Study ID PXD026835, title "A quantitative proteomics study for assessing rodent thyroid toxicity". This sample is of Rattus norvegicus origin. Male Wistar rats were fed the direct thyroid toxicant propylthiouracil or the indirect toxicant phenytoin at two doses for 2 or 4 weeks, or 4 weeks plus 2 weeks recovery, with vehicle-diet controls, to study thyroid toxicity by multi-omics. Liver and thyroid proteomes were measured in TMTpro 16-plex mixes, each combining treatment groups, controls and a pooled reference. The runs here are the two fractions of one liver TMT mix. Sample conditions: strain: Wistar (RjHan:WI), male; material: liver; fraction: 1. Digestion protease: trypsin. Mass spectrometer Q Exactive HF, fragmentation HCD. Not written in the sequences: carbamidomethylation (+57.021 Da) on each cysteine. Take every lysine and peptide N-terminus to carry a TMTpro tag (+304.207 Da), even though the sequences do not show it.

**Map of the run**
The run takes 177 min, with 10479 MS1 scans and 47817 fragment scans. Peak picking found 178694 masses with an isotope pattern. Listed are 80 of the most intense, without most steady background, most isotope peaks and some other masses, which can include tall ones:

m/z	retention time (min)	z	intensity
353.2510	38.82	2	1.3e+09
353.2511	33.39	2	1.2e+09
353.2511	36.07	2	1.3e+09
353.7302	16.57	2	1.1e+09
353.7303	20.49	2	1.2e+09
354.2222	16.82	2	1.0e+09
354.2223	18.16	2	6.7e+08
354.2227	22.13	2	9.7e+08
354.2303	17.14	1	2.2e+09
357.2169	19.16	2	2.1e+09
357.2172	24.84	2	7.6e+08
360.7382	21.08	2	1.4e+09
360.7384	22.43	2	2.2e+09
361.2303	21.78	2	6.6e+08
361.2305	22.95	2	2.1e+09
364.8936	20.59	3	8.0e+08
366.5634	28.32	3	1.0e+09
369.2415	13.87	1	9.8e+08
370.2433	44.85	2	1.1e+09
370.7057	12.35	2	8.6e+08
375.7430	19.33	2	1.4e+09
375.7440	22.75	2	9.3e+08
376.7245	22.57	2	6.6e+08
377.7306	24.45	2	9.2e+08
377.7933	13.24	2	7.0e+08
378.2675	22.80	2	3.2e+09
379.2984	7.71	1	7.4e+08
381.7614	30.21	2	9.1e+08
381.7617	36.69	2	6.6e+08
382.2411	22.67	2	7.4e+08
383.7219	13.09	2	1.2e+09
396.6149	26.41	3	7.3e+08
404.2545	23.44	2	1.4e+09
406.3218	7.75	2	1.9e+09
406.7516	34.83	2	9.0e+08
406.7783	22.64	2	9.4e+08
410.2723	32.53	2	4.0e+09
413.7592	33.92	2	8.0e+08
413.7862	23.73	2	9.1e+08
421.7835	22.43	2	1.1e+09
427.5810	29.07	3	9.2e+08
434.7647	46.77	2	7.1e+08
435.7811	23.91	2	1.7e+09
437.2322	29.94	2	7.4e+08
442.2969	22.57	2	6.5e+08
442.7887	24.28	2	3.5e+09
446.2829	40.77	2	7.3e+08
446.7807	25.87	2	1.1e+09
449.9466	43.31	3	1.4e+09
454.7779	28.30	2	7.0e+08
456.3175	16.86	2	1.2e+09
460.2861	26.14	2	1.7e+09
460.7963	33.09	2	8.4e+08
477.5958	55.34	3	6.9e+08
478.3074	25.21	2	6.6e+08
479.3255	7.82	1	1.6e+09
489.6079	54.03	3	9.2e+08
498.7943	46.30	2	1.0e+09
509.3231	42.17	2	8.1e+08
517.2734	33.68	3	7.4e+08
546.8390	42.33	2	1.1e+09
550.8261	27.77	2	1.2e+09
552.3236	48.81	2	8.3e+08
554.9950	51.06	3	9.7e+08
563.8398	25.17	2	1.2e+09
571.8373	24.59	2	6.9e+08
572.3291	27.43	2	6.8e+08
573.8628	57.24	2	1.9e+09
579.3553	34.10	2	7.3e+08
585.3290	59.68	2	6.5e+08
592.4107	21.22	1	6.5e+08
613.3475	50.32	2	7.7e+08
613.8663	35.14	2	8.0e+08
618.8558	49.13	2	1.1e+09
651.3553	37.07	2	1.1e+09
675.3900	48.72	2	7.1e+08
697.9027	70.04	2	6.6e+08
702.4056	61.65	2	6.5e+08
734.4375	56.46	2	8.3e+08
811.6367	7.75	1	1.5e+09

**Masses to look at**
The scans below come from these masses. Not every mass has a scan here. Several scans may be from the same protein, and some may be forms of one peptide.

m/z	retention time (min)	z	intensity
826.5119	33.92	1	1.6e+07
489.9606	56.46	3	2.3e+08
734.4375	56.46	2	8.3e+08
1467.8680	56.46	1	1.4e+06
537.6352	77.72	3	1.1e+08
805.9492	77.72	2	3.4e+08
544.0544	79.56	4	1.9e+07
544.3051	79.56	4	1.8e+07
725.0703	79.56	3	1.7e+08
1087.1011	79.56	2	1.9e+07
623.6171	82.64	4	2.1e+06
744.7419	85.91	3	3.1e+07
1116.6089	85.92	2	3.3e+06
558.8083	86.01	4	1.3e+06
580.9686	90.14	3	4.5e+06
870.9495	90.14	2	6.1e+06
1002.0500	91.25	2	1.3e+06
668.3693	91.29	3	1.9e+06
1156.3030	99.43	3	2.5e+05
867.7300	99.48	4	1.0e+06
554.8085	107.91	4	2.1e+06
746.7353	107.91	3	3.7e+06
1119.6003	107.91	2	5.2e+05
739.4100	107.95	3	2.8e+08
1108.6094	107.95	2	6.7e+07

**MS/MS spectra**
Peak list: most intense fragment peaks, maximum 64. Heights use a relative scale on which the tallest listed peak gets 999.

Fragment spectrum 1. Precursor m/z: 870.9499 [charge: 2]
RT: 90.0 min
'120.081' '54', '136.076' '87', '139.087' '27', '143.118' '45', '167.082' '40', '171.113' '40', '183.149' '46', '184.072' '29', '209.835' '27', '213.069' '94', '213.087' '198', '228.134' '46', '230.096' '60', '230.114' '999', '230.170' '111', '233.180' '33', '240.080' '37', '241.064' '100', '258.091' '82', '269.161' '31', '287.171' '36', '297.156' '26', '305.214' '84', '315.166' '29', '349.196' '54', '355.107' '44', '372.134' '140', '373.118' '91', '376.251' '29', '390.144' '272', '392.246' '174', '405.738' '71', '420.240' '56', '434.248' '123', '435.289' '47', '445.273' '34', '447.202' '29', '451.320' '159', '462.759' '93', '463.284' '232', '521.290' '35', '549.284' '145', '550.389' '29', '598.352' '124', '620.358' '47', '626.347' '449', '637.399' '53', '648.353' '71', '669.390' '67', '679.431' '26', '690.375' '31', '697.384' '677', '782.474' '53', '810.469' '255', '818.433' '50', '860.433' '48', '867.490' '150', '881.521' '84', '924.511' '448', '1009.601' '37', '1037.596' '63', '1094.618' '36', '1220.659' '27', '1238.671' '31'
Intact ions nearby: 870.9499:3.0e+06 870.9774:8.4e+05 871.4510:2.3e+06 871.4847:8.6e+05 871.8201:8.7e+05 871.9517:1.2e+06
Assignments: 230.114 y2; 390.144 y3; 392.246 b1; 463.284 b2; 626.347 b3; 697.384 b4; 810.469 b5; 867.490 b6; 924.511 b7; 1037.596 b8; 1094.618 b9; 1238.671 b11; 213.087 y2-NH3; 372.134 y3-H2O; 373.118 y3-NH3; 445.273 b2-H2O; 1220.659 b11-H2O; 435.289 a2; 598.352 a3; 669.390 a4; 782.474 a5; 1009.601 a8; 143.118 internal-LG-CO; 171.113 internal-LG; 228.134 internal-LGG; 230.096 internal-CP-CO; 258.091 internal-CP; 315.166 internal-GLGS; 136.076 imm. Y; 305.214 whole tag
Interpretation: SAYALGGLGSGICPN
Assignment confidence: almost certain, 99%
Source protein: Carbamoyl-phosphate synthase [ammonia], mitochondrial (Cps1, P07756)

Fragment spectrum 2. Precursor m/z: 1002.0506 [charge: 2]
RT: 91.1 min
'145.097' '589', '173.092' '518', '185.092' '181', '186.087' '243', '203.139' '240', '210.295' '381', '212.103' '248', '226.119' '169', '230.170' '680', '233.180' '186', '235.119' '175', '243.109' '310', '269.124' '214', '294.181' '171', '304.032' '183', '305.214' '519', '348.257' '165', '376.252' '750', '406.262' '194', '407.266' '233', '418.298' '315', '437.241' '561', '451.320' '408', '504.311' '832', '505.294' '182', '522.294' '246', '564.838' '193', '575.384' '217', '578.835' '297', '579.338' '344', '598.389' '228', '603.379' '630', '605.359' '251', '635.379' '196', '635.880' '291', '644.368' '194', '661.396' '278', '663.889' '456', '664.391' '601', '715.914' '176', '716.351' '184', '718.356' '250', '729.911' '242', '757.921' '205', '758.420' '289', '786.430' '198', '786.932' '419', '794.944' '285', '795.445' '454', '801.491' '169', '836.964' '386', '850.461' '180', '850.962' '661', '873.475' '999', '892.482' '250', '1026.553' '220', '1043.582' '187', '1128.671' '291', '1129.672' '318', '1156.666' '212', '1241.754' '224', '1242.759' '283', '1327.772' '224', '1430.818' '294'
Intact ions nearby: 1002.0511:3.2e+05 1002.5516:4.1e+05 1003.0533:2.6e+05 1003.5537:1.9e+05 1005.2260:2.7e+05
Assignments: 203.139 y2; 376.252 b1; 505.294 b2; 661.396 b3; 873.475 b5; 1043.582 b7; 1156.666 b8; 578.835 b8++; 635.379 b9++; 663.889 b10++; 757.921 b12++; 786.430 b13++; 850.461 b14++; 644.368 b3-NH3; 1026.553 b7-NH3; 348.257 a1; 1128.671 a8; 243.109 internal-GGQ; 305.214 whole tag; 579.338 b8++ iso1; 635.880 b9++ iso1; 664.391 b10++ iso1; 758.420 b12++ iso1; 1129.672 a8 iso1
Interpretation: AERPDGLILGMGGQTAL
Assignment confidence: almost certain, 99%
Source protein: Carbamoyl-phosphate synthase [ammonia], mitochondrial (Cps1, P07756)

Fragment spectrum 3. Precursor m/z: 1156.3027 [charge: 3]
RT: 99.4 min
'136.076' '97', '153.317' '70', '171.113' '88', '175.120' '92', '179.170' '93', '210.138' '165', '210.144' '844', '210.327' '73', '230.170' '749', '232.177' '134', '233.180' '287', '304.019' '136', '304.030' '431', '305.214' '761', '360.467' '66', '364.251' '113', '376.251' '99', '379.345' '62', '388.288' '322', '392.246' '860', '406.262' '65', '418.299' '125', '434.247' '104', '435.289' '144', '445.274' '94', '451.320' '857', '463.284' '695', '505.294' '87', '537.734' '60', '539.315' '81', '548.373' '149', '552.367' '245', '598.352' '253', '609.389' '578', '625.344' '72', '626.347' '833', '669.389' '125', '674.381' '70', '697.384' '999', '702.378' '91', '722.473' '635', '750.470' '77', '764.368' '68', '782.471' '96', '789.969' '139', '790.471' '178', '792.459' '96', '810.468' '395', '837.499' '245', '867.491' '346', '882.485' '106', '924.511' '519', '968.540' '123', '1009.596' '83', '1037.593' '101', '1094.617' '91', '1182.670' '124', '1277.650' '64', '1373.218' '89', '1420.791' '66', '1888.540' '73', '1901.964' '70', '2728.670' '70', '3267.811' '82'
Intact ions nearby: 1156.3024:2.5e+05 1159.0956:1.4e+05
Assignments: 451.320 y1; 552.367 y2; 609.389 y3; 722.473 y4; 837.499 y5; 968.540 y6; 1182.670 y8; 1420.791 y22++; 392.246 b1; 463.284 b2; 626.347 b3; 697.384 b4; 810.468 b5; 867.491 b6; 924.511 b7; 1037.593 b8; 1094.617 b9; 445.274 b2-H2O; 792.459 b5-H2O; 364.251 a1; 435.289 a2; 598.352 a3; 669.389 a4; 782.471 a5; 1009.596 a8; 171.113 internal-LG; 136.076 imm. Y; 305.214 whole tag
Interpretation: SAYALGGLGSGICPNKETLMDLGTK at M+1
Assignment confidence: almost certain, 98%
Source protein: Carbamoyl-phosphate synthase [ammonia], mitochondrial (Cps1, P07756)

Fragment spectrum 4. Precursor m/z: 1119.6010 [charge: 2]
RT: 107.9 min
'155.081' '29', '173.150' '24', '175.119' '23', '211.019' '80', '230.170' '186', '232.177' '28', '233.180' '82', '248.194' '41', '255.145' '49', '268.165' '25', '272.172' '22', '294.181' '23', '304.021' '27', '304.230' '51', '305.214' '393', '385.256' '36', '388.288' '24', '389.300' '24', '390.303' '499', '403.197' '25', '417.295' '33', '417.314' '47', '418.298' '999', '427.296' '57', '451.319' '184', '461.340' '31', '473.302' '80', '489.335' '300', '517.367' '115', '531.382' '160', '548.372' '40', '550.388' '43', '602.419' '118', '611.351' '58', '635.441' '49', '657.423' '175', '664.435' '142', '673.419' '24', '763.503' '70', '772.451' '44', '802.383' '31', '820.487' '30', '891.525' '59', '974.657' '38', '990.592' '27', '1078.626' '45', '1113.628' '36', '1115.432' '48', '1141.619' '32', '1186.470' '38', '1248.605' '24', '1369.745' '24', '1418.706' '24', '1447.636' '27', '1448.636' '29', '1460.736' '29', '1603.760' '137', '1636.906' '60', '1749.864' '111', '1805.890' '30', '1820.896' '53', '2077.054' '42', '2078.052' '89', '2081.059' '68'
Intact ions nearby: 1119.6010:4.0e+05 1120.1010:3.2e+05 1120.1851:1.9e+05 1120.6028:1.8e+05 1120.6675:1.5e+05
Assignments: 451.319 y1; 635.441 y3; 772.451 y4; 1248.605 y8; 1418.706 y10; 1749.864 y13; 1820.896 y14; 418.298 b1; 489.335 b2; 673.419 b4; 820.487 b5; 891.525 b6; 990.592 b7; 1603.760 b12; 390.303 a1; 461.340 a2; 403.197 internal-APSF; 305.214 whole tag
Interpretation: IAPSFAVESMEDALK with a sodium ion in place of a proton (+21.982 Da) (unlocalised)
Assignment confidence: highly likely, 90%
Source protein: Carbamoyl-phosphate synthase [ammonia], mitochondrial (Cps1, P07756)

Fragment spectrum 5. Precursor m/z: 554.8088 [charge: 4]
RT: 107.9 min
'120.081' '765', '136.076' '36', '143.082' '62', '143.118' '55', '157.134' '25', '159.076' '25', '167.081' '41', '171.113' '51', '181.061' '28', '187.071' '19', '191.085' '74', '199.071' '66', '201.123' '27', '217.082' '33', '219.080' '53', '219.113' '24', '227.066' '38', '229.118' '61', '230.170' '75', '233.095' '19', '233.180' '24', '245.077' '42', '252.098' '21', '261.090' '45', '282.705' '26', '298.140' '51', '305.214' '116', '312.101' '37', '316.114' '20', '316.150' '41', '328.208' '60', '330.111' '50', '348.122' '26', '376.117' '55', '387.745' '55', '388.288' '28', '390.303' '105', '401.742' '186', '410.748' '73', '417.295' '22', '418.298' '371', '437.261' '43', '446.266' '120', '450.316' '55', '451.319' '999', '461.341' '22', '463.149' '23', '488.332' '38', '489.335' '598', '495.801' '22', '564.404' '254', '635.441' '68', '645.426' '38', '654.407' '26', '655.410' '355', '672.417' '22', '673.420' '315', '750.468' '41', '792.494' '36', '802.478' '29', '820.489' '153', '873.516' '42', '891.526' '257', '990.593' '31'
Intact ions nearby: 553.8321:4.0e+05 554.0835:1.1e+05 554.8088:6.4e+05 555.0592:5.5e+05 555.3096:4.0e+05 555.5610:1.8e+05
Compared with scan 4, the neutral mass is about 21.98 Da lighter. The peaks in common include that scan's b1, b2, b4, b5, b6, b7, y1 and y3. Moved by the same mass: scan 4's y4 to 750.468.
Assignments: 451.319 y1; 564.404 y2; 282.705 y2++; 635.441 y3; 750.468 y4; 418.298 b1; 489.335 b2; 673.420 b4; 820.489 b5; 891.526 b6; 990.593 b7; 655.410 b4-H2O; 802.478 b5-H2O; 873.516 b6-H2O; 390.303 a1; 461.341 a2; 645.426 a4; 792.494 a5; 143.118 internal-AV-CO; 159.076 internal-DA-CO; 171.113 internal-AV; 187.071 internal-DA; 191.085 internal-SM-CO; 199.071 internal-ES-H2O; 201.123 internal-VE-CO; 217.082 internal-ES; 219.080 internal-SM; 219.113 internal-FA; 227.066 internal-ED-H2O; 229.118 internal-VE; 233.095 internal-ME-CO; 245.077 internal-ED; 261.090 internal-ME; 298.140 internal-VES-H2O; 316.114 internal-EDA; 316.150 internal-VES; 330.111 internal-ESM-H2O; 348.122 internal-ESM; 376.117 internal-MED; 463.149 internal-SMED; 120.081 imm. F; 305.214 whole tag
Interpretation: IAPSFAVESMEDALK
Assignment confidence: almost certain, 99%
Source protein: Carbamoyl-phosphate synthase [ammonia], mitochondrial (Cps1, P07756)

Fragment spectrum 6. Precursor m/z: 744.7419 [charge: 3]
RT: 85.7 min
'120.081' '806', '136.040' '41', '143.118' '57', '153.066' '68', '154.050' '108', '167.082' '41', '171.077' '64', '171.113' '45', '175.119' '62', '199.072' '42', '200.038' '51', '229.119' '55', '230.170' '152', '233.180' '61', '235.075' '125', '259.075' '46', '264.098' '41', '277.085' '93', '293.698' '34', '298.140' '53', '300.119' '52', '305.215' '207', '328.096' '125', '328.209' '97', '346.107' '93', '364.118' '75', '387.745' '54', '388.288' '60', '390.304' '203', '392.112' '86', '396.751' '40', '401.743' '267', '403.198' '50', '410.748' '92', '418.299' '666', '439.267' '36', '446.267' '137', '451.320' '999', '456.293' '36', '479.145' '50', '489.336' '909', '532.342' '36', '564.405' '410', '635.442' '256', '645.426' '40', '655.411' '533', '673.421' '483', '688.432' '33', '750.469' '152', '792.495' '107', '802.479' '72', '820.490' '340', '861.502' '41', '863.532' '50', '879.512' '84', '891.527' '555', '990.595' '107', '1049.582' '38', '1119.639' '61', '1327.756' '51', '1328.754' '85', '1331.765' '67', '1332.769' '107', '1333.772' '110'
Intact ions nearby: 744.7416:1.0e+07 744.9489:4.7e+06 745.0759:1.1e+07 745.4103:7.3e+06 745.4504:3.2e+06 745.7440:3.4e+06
Compared with scan 5, this peptide measures about 16.00 Da heavier. Shared peaks include scan 5's b4, b5, b6, b7, y1, y2, y3 and y4.
Assignments: 451.320 y1; 564.405 y2; 635.442 y3; 750.469 y4; 879.512 y5; 418.299 b1; 489.336 b2; 673.421 b4; 820.490 b5; 891.527 b6; 990.595 b7; 1119.639 b8; 861.502 y5-H2O; 1049.582 y7-CH4SO; 655.411 b4-H2O; 802.479 b5-H2O; 390.304 a1; 645.426 a4; 792.495 a5; 863.532 a6; 143.118 internal-AV-CO; 171.113 internal-AV; 229.119 internal-VE; 235.075 internal-SM[+15.9949]; 259.075 internal-M[+15.9949]E-H2O; 277.085 internal-M[+15.9949]E; 346.107 internal-ESM[+15.9949]-H2O; 364.118 internal-ESM[+15.9949]; 392.112 internal-M[+15.9949]ED; 403.198 internal-APSF; 479.145 internal-SM[+15.9949]ED; 120.081 imm. F; 305.215 whole tag
Interpretation: IAPSFAVESM[+15.9949]EDALK
Assignment confidence: almost certain, 99%
Source protein: Carbamoyl-phosphate synthase [ammonia], mitochondrial (Cps1, P07756)

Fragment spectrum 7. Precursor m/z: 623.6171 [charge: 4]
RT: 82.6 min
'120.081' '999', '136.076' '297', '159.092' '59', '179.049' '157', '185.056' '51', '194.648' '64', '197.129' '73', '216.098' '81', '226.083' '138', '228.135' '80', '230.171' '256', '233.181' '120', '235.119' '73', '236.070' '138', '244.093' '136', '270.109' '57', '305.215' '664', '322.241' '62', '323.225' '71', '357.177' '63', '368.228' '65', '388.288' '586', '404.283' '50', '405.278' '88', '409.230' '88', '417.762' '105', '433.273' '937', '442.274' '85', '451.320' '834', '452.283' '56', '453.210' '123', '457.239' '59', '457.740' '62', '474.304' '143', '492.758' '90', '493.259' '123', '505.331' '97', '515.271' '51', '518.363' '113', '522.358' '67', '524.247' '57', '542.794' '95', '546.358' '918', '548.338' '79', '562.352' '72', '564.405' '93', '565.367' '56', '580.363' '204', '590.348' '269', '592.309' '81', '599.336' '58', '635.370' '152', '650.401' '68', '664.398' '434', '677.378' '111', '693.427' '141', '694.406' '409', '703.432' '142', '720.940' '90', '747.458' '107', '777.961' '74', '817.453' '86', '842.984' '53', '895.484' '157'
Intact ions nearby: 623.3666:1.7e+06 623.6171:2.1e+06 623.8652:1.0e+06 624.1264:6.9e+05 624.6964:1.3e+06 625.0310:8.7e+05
Assignments: 451.320 y1; 580.363 y2; 694.406 y3; 433.273 b1; 546.358 b2; 693.427 b3; 895.484 b5; 664.398 b6++; 720.940 b7++; 777.961 b8++; 562.352 y2-H2O; 677.378 y3-NH3; 405.278 a1; 518.363 a2; 216.098 internal-NE-CO; 226.083 internal-NE-H2O; 228.135 internal-LN; 244.093 internal-NE; 357.177 internal-LNE; 548.338 internal-DK; 635.370 internal-SDK; 120.081 imm. F; 305.215 whole tag
Interpretation: QLFSDKLNEINEK at M+1
Assignment confidence: almost certain, 99%
Source protein: Carbamoyl-phosphate synthase [ammonia], mitochondrial (Cps1, P07756)

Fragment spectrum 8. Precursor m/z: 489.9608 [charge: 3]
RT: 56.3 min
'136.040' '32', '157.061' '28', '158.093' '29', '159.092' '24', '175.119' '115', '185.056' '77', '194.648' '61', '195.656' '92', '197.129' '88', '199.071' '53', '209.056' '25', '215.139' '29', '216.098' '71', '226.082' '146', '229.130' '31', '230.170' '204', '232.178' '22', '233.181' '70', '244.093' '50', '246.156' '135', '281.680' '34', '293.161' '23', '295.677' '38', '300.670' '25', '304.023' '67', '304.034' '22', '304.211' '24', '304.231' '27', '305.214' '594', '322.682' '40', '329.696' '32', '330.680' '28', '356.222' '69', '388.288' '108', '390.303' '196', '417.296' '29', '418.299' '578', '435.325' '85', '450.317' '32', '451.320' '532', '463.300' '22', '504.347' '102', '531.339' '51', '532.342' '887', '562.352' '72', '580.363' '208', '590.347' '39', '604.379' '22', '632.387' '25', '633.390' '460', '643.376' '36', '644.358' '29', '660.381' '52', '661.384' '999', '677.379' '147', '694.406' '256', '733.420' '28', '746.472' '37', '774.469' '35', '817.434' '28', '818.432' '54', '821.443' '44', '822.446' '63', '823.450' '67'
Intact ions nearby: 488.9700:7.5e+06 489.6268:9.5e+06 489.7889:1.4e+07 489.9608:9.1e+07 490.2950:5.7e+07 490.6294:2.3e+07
Assignments: 451.320 y1; 580.363 y2; 694.406 y3; 418.299 b1; 532.342 b2; 661.384 b3; 774.469 b4; 562.352 y2-H2O; 281.680 y2-H2O++; 677.379 y3-NH3; 643.376 b3-H2O; 644.358 b3-NH3; 390.303 a1; 504.347 a2; 633.390 a3; 746.472 a4; 216.098 internal-NE-CO; 226.082 internal-NE-H2O; 244.093 internal-NE; 305.214 whole tag
Interpretation: LNEINEK
Assignment confidence: almost certain, 99%
Source protein: Carbamoyl-phosphate synthase [ammonia], mitochondrial (Cps1, P07756)

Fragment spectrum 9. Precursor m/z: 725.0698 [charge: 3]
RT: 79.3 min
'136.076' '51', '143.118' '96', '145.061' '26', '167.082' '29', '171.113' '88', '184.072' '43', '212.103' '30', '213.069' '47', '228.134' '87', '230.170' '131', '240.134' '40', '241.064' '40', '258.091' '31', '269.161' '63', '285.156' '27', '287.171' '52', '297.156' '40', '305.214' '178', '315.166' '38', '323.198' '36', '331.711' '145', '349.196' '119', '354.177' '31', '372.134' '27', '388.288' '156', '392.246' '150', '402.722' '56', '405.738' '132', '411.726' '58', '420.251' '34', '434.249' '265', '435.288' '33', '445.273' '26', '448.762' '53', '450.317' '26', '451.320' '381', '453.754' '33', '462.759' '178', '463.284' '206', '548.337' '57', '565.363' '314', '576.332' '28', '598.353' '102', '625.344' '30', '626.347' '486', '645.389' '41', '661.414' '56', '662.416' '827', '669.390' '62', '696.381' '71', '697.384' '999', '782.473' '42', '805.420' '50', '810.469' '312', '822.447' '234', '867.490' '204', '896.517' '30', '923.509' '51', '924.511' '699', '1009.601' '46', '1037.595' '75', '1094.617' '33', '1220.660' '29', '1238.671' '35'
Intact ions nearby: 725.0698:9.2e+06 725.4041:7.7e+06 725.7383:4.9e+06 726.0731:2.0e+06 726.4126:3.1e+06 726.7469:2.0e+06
Compared with scan 1, this peptide measures about 432.30 Da heavier. The peaks in common include that scan's b3, b4, b5, b6, b7, b8, b9 and b11. Moved by the same mass: that scan's y2 to 662.416 (y3 here), y3 to 822.447 (y4 here).
Assignments: 451.320 y1; 565.363 y2; 662.416 y3; 331.711 y3++; 822.447 y4; 411.726 y4++; 625.344 y9++; 392.246 b1; 463.284 b2; 626.347 b3; 697.384 b4; 810.469 b5; 867.490 b6; 924.511 b7; 1037.595 b8; 1094.617 b9; 1238.671 b11; 548.337 y2-NH3; 645.389 y3-NH3; 323.198 y3-NH3++; 805.420 y4-NH3; 445.273 b2-H2O; 1220.660 b11-H2O; 435.288 a2; 598.353 a3; 669.390 a4; 782.473 a5; 896.517 a7; 1009.601 a8; 143.118 internal-LG-CO; 145.061 internal-GS; 171.113 internal-LG; 212.103 internal-PN; 228.134 internal-LGG; 258.091 internal-CP; 285.156 internal-GGLG; 315.166 internal-GLGS; 372.134 internal-CPN; 136.076 imm. Y; 305.214 whole tag
Interpretation: SAYALGGLGSGICPNK
Assignment confidence: almost certain, 99%
Source protein: Carbamoyl-phosphate synthase [ammonia], mitochondrial (Cps1, P07756)

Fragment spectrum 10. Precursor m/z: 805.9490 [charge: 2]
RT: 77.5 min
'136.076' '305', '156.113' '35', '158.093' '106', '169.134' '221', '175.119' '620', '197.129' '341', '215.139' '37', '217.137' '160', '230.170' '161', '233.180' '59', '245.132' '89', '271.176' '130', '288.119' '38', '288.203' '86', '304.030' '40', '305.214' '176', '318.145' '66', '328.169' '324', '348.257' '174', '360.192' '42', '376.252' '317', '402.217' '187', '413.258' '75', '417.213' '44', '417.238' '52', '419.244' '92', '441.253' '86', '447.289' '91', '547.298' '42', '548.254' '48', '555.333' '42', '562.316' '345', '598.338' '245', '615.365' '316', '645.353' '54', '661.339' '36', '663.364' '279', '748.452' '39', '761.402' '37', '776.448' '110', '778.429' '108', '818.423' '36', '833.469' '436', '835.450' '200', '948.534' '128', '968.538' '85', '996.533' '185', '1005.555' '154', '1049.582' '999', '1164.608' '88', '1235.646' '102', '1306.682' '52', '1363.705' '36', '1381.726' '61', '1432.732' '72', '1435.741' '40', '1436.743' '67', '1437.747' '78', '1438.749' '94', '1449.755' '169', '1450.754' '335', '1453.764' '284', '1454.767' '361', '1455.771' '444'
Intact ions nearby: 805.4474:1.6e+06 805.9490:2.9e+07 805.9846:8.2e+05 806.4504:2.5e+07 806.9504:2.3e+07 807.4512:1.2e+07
Assignments: 175.119 y1; 288.203 y2; 419.244 y3; 615.365 y5; 778.429 y6; 835.450 y7; 948.534 y8; 1049.582 y9; 1164.608 y10; 1235.646 y11; 376.252 b1; 447.289 b2; 562.316 b3; 663.364 b4; 776.448 b5; 833.469 b6; 996.533 b7; 158.093 y1-NH3; 271.176 y2-NH3; 402.217 y3-NH3; 598.338 y5-NH3; 761.402 y6-NH3; 818.423 y7-NH3; 645.353 b4-H2O; 348.257 a1; 748.452 a5; 968.538 a7; 169.134 internal-PV-CO; 197.129 internal-PV; 215.139 internal-TI; 217.137 internal-MI-CO; 245.132 internal-MI; 288.119 internal-ADT; 318.145 internal-GYP; 328.169 internal-PVM; 360.192 internal-YPV; 417.213 internal-GYPV; 441.253 internal-PVMI; 136.076 imm. Y; 305.214 whole tag
Interpretation: AADTIGYPVMIR
Assignment confidence: almost certain, 99%
Source protein: Carbamoyl-phosphate synthase [ammonia], mitochondrial (Cps1, P07756)

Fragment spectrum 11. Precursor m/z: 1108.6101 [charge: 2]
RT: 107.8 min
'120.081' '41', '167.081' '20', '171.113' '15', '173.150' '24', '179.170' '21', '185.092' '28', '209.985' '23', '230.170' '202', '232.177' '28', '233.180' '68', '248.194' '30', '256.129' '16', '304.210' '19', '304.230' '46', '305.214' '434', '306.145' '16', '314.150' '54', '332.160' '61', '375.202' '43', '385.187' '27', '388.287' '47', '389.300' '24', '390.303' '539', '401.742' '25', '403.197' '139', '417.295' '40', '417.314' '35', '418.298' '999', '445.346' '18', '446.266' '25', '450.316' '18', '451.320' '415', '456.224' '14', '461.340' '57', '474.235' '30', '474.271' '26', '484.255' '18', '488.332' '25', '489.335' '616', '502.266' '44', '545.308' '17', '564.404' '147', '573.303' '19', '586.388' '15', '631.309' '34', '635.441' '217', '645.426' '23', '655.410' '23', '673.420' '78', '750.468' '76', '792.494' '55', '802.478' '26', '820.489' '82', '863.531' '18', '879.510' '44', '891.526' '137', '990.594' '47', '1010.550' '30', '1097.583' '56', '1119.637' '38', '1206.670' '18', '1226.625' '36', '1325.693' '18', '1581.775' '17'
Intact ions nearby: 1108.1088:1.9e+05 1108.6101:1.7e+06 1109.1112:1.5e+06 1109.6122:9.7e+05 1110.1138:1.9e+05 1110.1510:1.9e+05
The same neutral mass as scan 5, in a different charge state and at about the same time. Recurring here: scan 5's b4, b5, b6, b7, y1, y2, y3 and y4.
Assignments: 451.320 y1; 564.404 y2; 635.441 y3; 750.468 y4; 879.510 y5; 1010.550 y6; 1097.583 y7; 1226.625 y8; 1325.693 y9; 418.298 b1; 489.335 b2; 586.388 b3; 673.420 b4; 820.489 b5; 891.526 b6; 990.594 b7; 1119.637 b8; 1206.670 b9; 1581.775 b12; 655.410 b4-H2O; 802.478 b5-H2O; 390.303 a1; 461.340 a2; 645.426 a4; 792.494 a5; 863.531 a6; 167.081 internal-PS-H2O; 171.113 internal-AV; 185.092 internal-PS; 256.129 internal-APS; 306.145 internal-SFA; 314.150 internal-PSF-H2O; 332.160 internal-PSF; 403.197 internal-APSF; 502.266 internal-PSFAV; 631.309 internal-PSFAVE; 120.081 imm. F; 305.214 whole tag
Interpretation: IAPSFAVESMEDALK
Assignment confidence: almost certain, 99%
Source protein: Carbamoyl-phosphate synthase [ammonia], mitochondrial (Cps1, P07756)

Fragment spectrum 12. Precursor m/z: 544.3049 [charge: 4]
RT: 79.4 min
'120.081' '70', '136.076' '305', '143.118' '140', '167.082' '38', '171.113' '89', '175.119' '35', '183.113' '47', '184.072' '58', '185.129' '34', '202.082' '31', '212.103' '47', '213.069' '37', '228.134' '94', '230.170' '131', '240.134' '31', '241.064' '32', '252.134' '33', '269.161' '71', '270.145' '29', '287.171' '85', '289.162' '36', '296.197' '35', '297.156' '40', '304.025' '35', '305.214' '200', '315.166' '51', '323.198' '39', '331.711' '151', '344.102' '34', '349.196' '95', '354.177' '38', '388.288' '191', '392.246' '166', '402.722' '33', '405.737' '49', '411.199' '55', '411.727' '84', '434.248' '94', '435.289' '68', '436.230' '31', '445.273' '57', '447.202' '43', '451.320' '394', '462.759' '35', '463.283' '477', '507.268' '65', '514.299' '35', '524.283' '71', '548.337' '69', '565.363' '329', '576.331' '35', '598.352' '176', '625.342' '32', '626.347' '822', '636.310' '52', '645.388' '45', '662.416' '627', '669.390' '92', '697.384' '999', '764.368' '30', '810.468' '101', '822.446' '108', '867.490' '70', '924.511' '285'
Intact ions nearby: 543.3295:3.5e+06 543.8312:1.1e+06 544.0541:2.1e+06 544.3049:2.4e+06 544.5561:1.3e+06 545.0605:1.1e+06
Assignments: 451.320 y1; 565.363 y2; 662.416 y3; 331.711 y3++; 822.446 y4; 411.727 y4++; 625.342 y9++; 392.246 b1; 463.283 b2; 626.347 b3; 697.384 b4; 810.468 b5; 867.490 b6; 924.511 b7; 548.337 y2-NH3; 645.388 y3-NH3; 323.198 y3-NH3++; 445.273 b2-H2O; 435.289 a2; 598.352 a3; 669.390 a4; 143.118 internal-LG-CO; 171.113 internal-LG; 184.072 internal-GSG-H2O; 185.129 internal-AL; 202.082 internal-GSG; 212.103 internal-PN; 228.134 internal-LGG; 315.166 internal-GLGS; 136.076 imm. Y; 305.214 whole tag
Interpretation: SAYALGGLGSGICPNK at M+1
Assignment confidence: almost certain, 99%
Source protein: Carbamoyl-phosphate synthase [ammonia], mitochondrial (Cps1, P07756)

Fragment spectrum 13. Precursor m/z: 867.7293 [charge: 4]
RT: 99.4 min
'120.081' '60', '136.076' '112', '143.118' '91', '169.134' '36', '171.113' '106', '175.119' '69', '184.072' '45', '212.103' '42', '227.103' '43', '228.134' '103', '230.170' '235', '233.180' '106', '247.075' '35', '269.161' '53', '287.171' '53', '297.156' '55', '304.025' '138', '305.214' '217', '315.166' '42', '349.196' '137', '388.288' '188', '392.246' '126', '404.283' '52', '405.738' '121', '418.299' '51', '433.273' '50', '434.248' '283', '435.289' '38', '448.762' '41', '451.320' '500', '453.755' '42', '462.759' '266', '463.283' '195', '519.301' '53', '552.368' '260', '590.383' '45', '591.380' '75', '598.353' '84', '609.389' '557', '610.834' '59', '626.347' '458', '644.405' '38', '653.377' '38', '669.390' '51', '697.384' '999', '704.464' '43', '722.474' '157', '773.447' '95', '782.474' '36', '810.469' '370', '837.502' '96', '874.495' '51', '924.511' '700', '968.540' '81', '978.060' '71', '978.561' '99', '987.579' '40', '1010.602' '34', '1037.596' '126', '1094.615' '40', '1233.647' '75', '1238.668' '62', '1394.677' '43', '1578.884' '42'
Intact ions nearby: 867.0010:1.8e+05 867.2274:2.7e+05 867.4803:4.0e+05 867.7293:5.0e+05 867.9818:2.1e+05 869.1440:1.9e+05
Assignments: 451.320 y1; 552.368 y2; 609.389 y3; 722.474 y4; 837.502 y5; 968.540 y6; 978.060 y12++; 392.246 b1; 463.283 b2; 626.347 b3; 697.384 b4; 810.469 b5; 924.511 b7; 1037.596 b8; 1094.615 b9; 1238.668 b11; 591.380 y3-H2O; 704.464 y4-H2O; 435.289 a2; 598.353 a3; 669.390 a4; 782.474 a5; 143.118 internal-LG-CO; 171.113 internal-LG; 212.103 internal-PN; 228.134 internal-LGG; 247.075 internal-MD; 315.166 internal-GLGS; 644.405 internal-PNK; 773.447 internal-PNKE; 874.495 internal-PNKET; 987.579 internal-PNKETL; 136.076 imm. Y; 305.214 whole tag; 978.561 y12++ iso1
Interpretation: SAYALGGLGSGICPNKETLMDLGTK at M+2
Assignment confidence: almost certain, 98%
Source protein: Carbamoyl-phosphate synthase [ammonia], mitochondrial (Cps1, P07756)

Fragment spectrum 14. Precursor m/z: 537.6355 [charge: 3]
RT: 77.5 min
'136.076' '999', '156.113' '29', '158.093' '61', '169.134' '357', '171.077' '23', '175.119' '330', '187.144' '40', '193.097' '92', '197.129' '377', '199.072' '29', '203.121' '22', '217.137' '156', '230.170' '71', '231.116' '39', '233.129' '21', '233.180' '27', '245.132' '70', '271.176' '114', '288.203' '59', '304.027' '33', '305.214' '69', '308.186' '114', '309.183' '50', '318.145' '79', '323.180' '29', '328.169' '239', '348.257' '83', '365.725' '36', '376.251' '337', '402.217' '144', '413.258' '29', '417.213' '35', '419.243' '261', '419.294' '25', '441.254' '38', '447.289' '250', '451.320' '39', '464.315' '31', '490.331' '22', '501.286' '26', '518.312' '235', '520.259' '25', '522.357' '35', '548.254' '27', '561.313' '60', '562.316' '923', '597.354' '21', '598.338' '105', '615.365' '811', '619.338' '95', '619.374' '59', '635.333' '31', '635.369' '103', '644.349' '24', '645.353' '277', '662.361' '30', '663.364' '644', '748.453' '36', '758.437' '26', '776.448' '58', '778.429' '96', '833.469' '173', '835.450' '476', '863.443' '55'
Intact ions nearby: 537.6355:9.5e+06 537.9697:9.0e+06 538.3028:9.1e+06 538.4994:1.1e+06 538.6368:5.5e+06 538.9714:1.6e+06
The same neutral mass as scan 10, at another charge and at about the same time. Shared peaks include scan 10's b5, b6, y1, y2, y3, y5, y6 and y7.
Assignments: 175.119 y1; 288.203 y2; 419.243 y3; 518.312 y4; 615.365 y5; 308.186 y5++; 778.429 y6; 835.450 y7; 376.251 b1; 447.289 b2; 562.316 b3; 663.364 b4; 776.448 b5; 833.469 b6; 158.093 y1-NH3; 271.176 y2-NH3; 402.217 y3-NH3; 501.286 y4-NH3; 598.338 y5-NH3; 645.353 b4-H2O; 758.437 b5-H2O; 348.257 a1; 419.294 a2; 635.369 a4; 748.453 a5; 169.134 internal-PV-CO; 197.129 internal-PV; 203.121 internal-VM-CO; 217.137 internal-MI-CO; 231.116 internal-VM; 245.132 internal-MI; 318.145 internal-GYP; 328.169 internal-PVM; 417.213 internal-GYPV; 441.254 internal-PVMI; 136.076 imm. Y; 305.214 whole tag
Interpretation: AADTIGYPVMIR
Assignment confidence: almost certain, 99%
Source protein: Carbamoyl-phosphate synthase [ammonia], mitochondrial (Cps1, P07756)

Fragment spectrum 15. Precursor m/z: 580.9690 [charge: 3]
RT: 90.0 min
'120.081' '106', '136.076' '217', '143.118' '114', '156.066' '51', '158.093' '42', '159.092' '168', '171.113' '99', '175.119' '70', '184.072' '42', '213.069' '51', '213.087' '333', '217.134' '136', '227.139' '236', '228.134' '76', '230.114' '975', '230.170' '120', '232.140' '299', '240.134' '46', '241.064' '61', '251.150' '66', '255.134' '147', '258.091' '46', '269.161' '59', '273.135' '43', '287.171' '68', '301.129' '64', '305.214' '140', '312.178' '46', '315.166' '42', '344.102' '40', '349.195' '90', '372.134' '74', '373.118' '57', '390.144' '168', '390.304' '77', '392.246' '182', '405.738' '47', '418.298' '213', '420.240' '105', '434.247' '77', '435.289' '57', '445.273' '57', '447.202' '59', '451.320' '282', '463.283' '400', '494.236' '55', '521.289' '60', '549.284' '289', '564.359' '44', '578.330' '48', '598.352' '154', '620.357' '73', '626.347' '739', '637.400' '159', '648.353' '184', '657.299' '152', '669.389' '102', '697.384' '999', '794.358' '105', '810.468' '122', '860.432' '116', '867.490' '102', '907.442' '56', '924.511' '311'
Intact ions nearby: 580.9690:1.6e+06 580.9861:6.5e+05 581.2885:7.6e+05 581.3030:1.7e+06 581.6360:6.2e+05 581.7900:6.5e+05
Same neutral mass as scan 1, in a different charge state and at about the same time. The peaks in common include that scan's b2, b3, b4, b5, b6, b7, y2 and y3.
Assignments: 230.114 y2; 390.144 y3; 392.246 b1; 463.283 b2; 626.347 b3; 697.384 b4; 810.468 b5; 867.490 b6; 924.511 b7; 213.087 y2-NH3; 372.134 y3-H2O; 373.118 y3-NH3; 445.273 b2-H2O; 435.289 a2; 598.352 a3; 669.389 a4; 143.118 internal-LG-CO; 171.113 internal-LG; 228.134 internal-LGG; 258.091 internal-CP; 315.166 internal-GLGS; 136.076 imm. Y; 305.214 whole tag
Interpretation: SAYALGGLGSGICPN
Assignment confidence: almost certain, 99%
Source protein: Carbamoyl-phosphate synthase [ammonia], mitochondrial (Cps1, P07756)

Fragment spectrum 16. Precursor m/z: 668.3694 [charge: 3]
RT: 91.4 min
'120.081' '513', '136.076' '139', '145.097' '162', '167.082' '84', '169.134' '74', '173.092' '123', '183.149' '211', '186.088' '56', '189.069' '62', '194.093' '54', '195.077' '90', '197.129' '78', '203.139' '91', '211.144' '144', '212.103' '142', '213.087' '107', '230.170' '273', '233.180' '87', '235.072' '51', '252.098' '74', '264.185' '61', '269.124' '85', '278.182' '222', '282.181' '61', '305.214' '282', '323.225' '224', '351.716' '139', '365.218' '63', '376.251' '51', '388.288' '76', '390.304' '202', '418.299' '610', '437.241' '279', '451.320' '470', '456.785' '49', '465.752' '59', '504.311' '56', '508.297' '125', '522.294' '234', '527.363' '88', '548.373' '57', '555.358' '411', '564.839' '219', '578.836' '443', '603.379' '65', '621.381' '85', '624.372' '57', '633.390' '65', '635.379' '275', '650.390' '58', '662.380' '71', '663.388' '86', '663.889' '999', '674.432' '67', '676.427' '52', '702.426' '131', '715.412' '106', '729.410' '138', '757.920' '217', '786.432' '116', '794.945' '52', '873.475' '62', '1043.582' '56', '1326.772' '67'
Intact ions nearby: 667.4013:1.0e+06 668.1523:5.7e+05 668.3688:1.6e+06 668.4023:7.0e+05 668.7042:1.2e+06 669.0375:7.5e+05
Same neutral mass as scan 2, at another charge and at about the same time. Shared peaks include scan 2's b5, b7, b8++, b9++, b10++, b12++, b13++ and y2.
Assignments: 203.139 y2; 376.251 b1; 873.475 b5; 437.241 b5++; 465.752 b6++; 1043.582 b7; 522.294 b7++; 578.836 b8++; 635.379 b9++; 1326.772 b10; 663.889 b10++; 729.410 b11++; 757.920 b12++; 786.432 b13++; 305.214 whole tag
Interpretation: AERPDGLILGMGGQTAL
Assignment confidence: almost certain, 99%
Source protein: Carbamoyl-phosphate synthase [ammonia], mitochondrial (Cps1, P07756)

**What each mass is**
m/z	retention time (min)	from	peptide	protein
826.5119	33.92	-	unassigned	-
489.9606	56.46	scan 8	LNEINEK	Cps1
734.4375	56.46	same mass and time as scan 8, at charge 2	LNEINEK	Cps1
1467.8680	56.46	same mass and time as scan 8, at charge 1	LNEINEK	Cps1
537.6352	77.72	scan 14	AADTIGYPVMIR	Cps1
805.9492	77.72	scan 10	AADTIGYPVMIR	Cps1
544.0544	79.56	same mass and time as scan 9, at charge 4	SAYALGGLGSGICPNK	Cps1
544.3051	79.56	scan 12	SAYALGGLGSGICPNK at M+1	Cps1
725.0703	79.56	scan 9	SAYALGGLGSGICPNK	Cps1
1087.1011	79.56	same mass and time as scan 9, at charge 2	SAYALGGLGSGICPNK	Cps1
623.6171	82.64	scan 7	QLFSDKLNEINEK at M+1	Cps1
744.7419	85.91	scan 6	IAPSFAVESM[+15.9949]EDALK	Cps1
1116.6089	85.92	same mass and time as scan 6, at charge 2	IAPSFAVESM[+15.9949]EDALK	Cps1
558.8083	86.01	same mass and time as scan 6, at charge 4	IAPSFAVESM[+15.9949]EDALK	Cps1
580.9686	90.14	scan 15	SAYALGGLGSGICPN	Cps1
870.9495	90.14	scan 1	SAYALGGLGSGICPN	Cps1
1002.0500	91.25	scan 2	AERPDGLILGMGGQTAL	Cps1
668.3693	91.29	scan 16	AERPDGLILGMGGQTAL	Cps1
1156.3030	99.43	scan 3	SAYALGGLGSGICPNKETLMDLGTK at M+1	Cps1
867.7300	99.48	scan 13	SAYALGGLGSGICPNKETLMDLGTK at M+2	Cps1
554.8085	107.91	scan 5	IAPSFAVESMEDALK	Cps1
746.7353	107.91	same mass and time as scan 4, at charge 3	IAPSFAVESMEDALK with a sodium ion in place of a proton (+21.982 Da); the site is not settled	Cps1
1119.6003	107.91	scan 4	IAPSFAVESMEDALK + a sodium ion in place of a proton (+21.982 Da) (site open)	Cps1
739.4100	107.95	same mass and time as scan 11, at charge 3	IAPSFAVESMEDALK	Cps1
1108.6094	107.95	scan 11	IAPSFAVESMEDALK	Cps1

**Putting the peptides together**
- Scans 1, 2, 3, 4, 5, 6, 7, 8, 9, 10, 11, 12, 13, 14, 15 and 16: 8 peptides of Carbamoyl-phosphate synthase [ammonia], mitochondrial (Cps1, P07756). These scans cover residues 498-514 and 548-612 of its 1500 residues.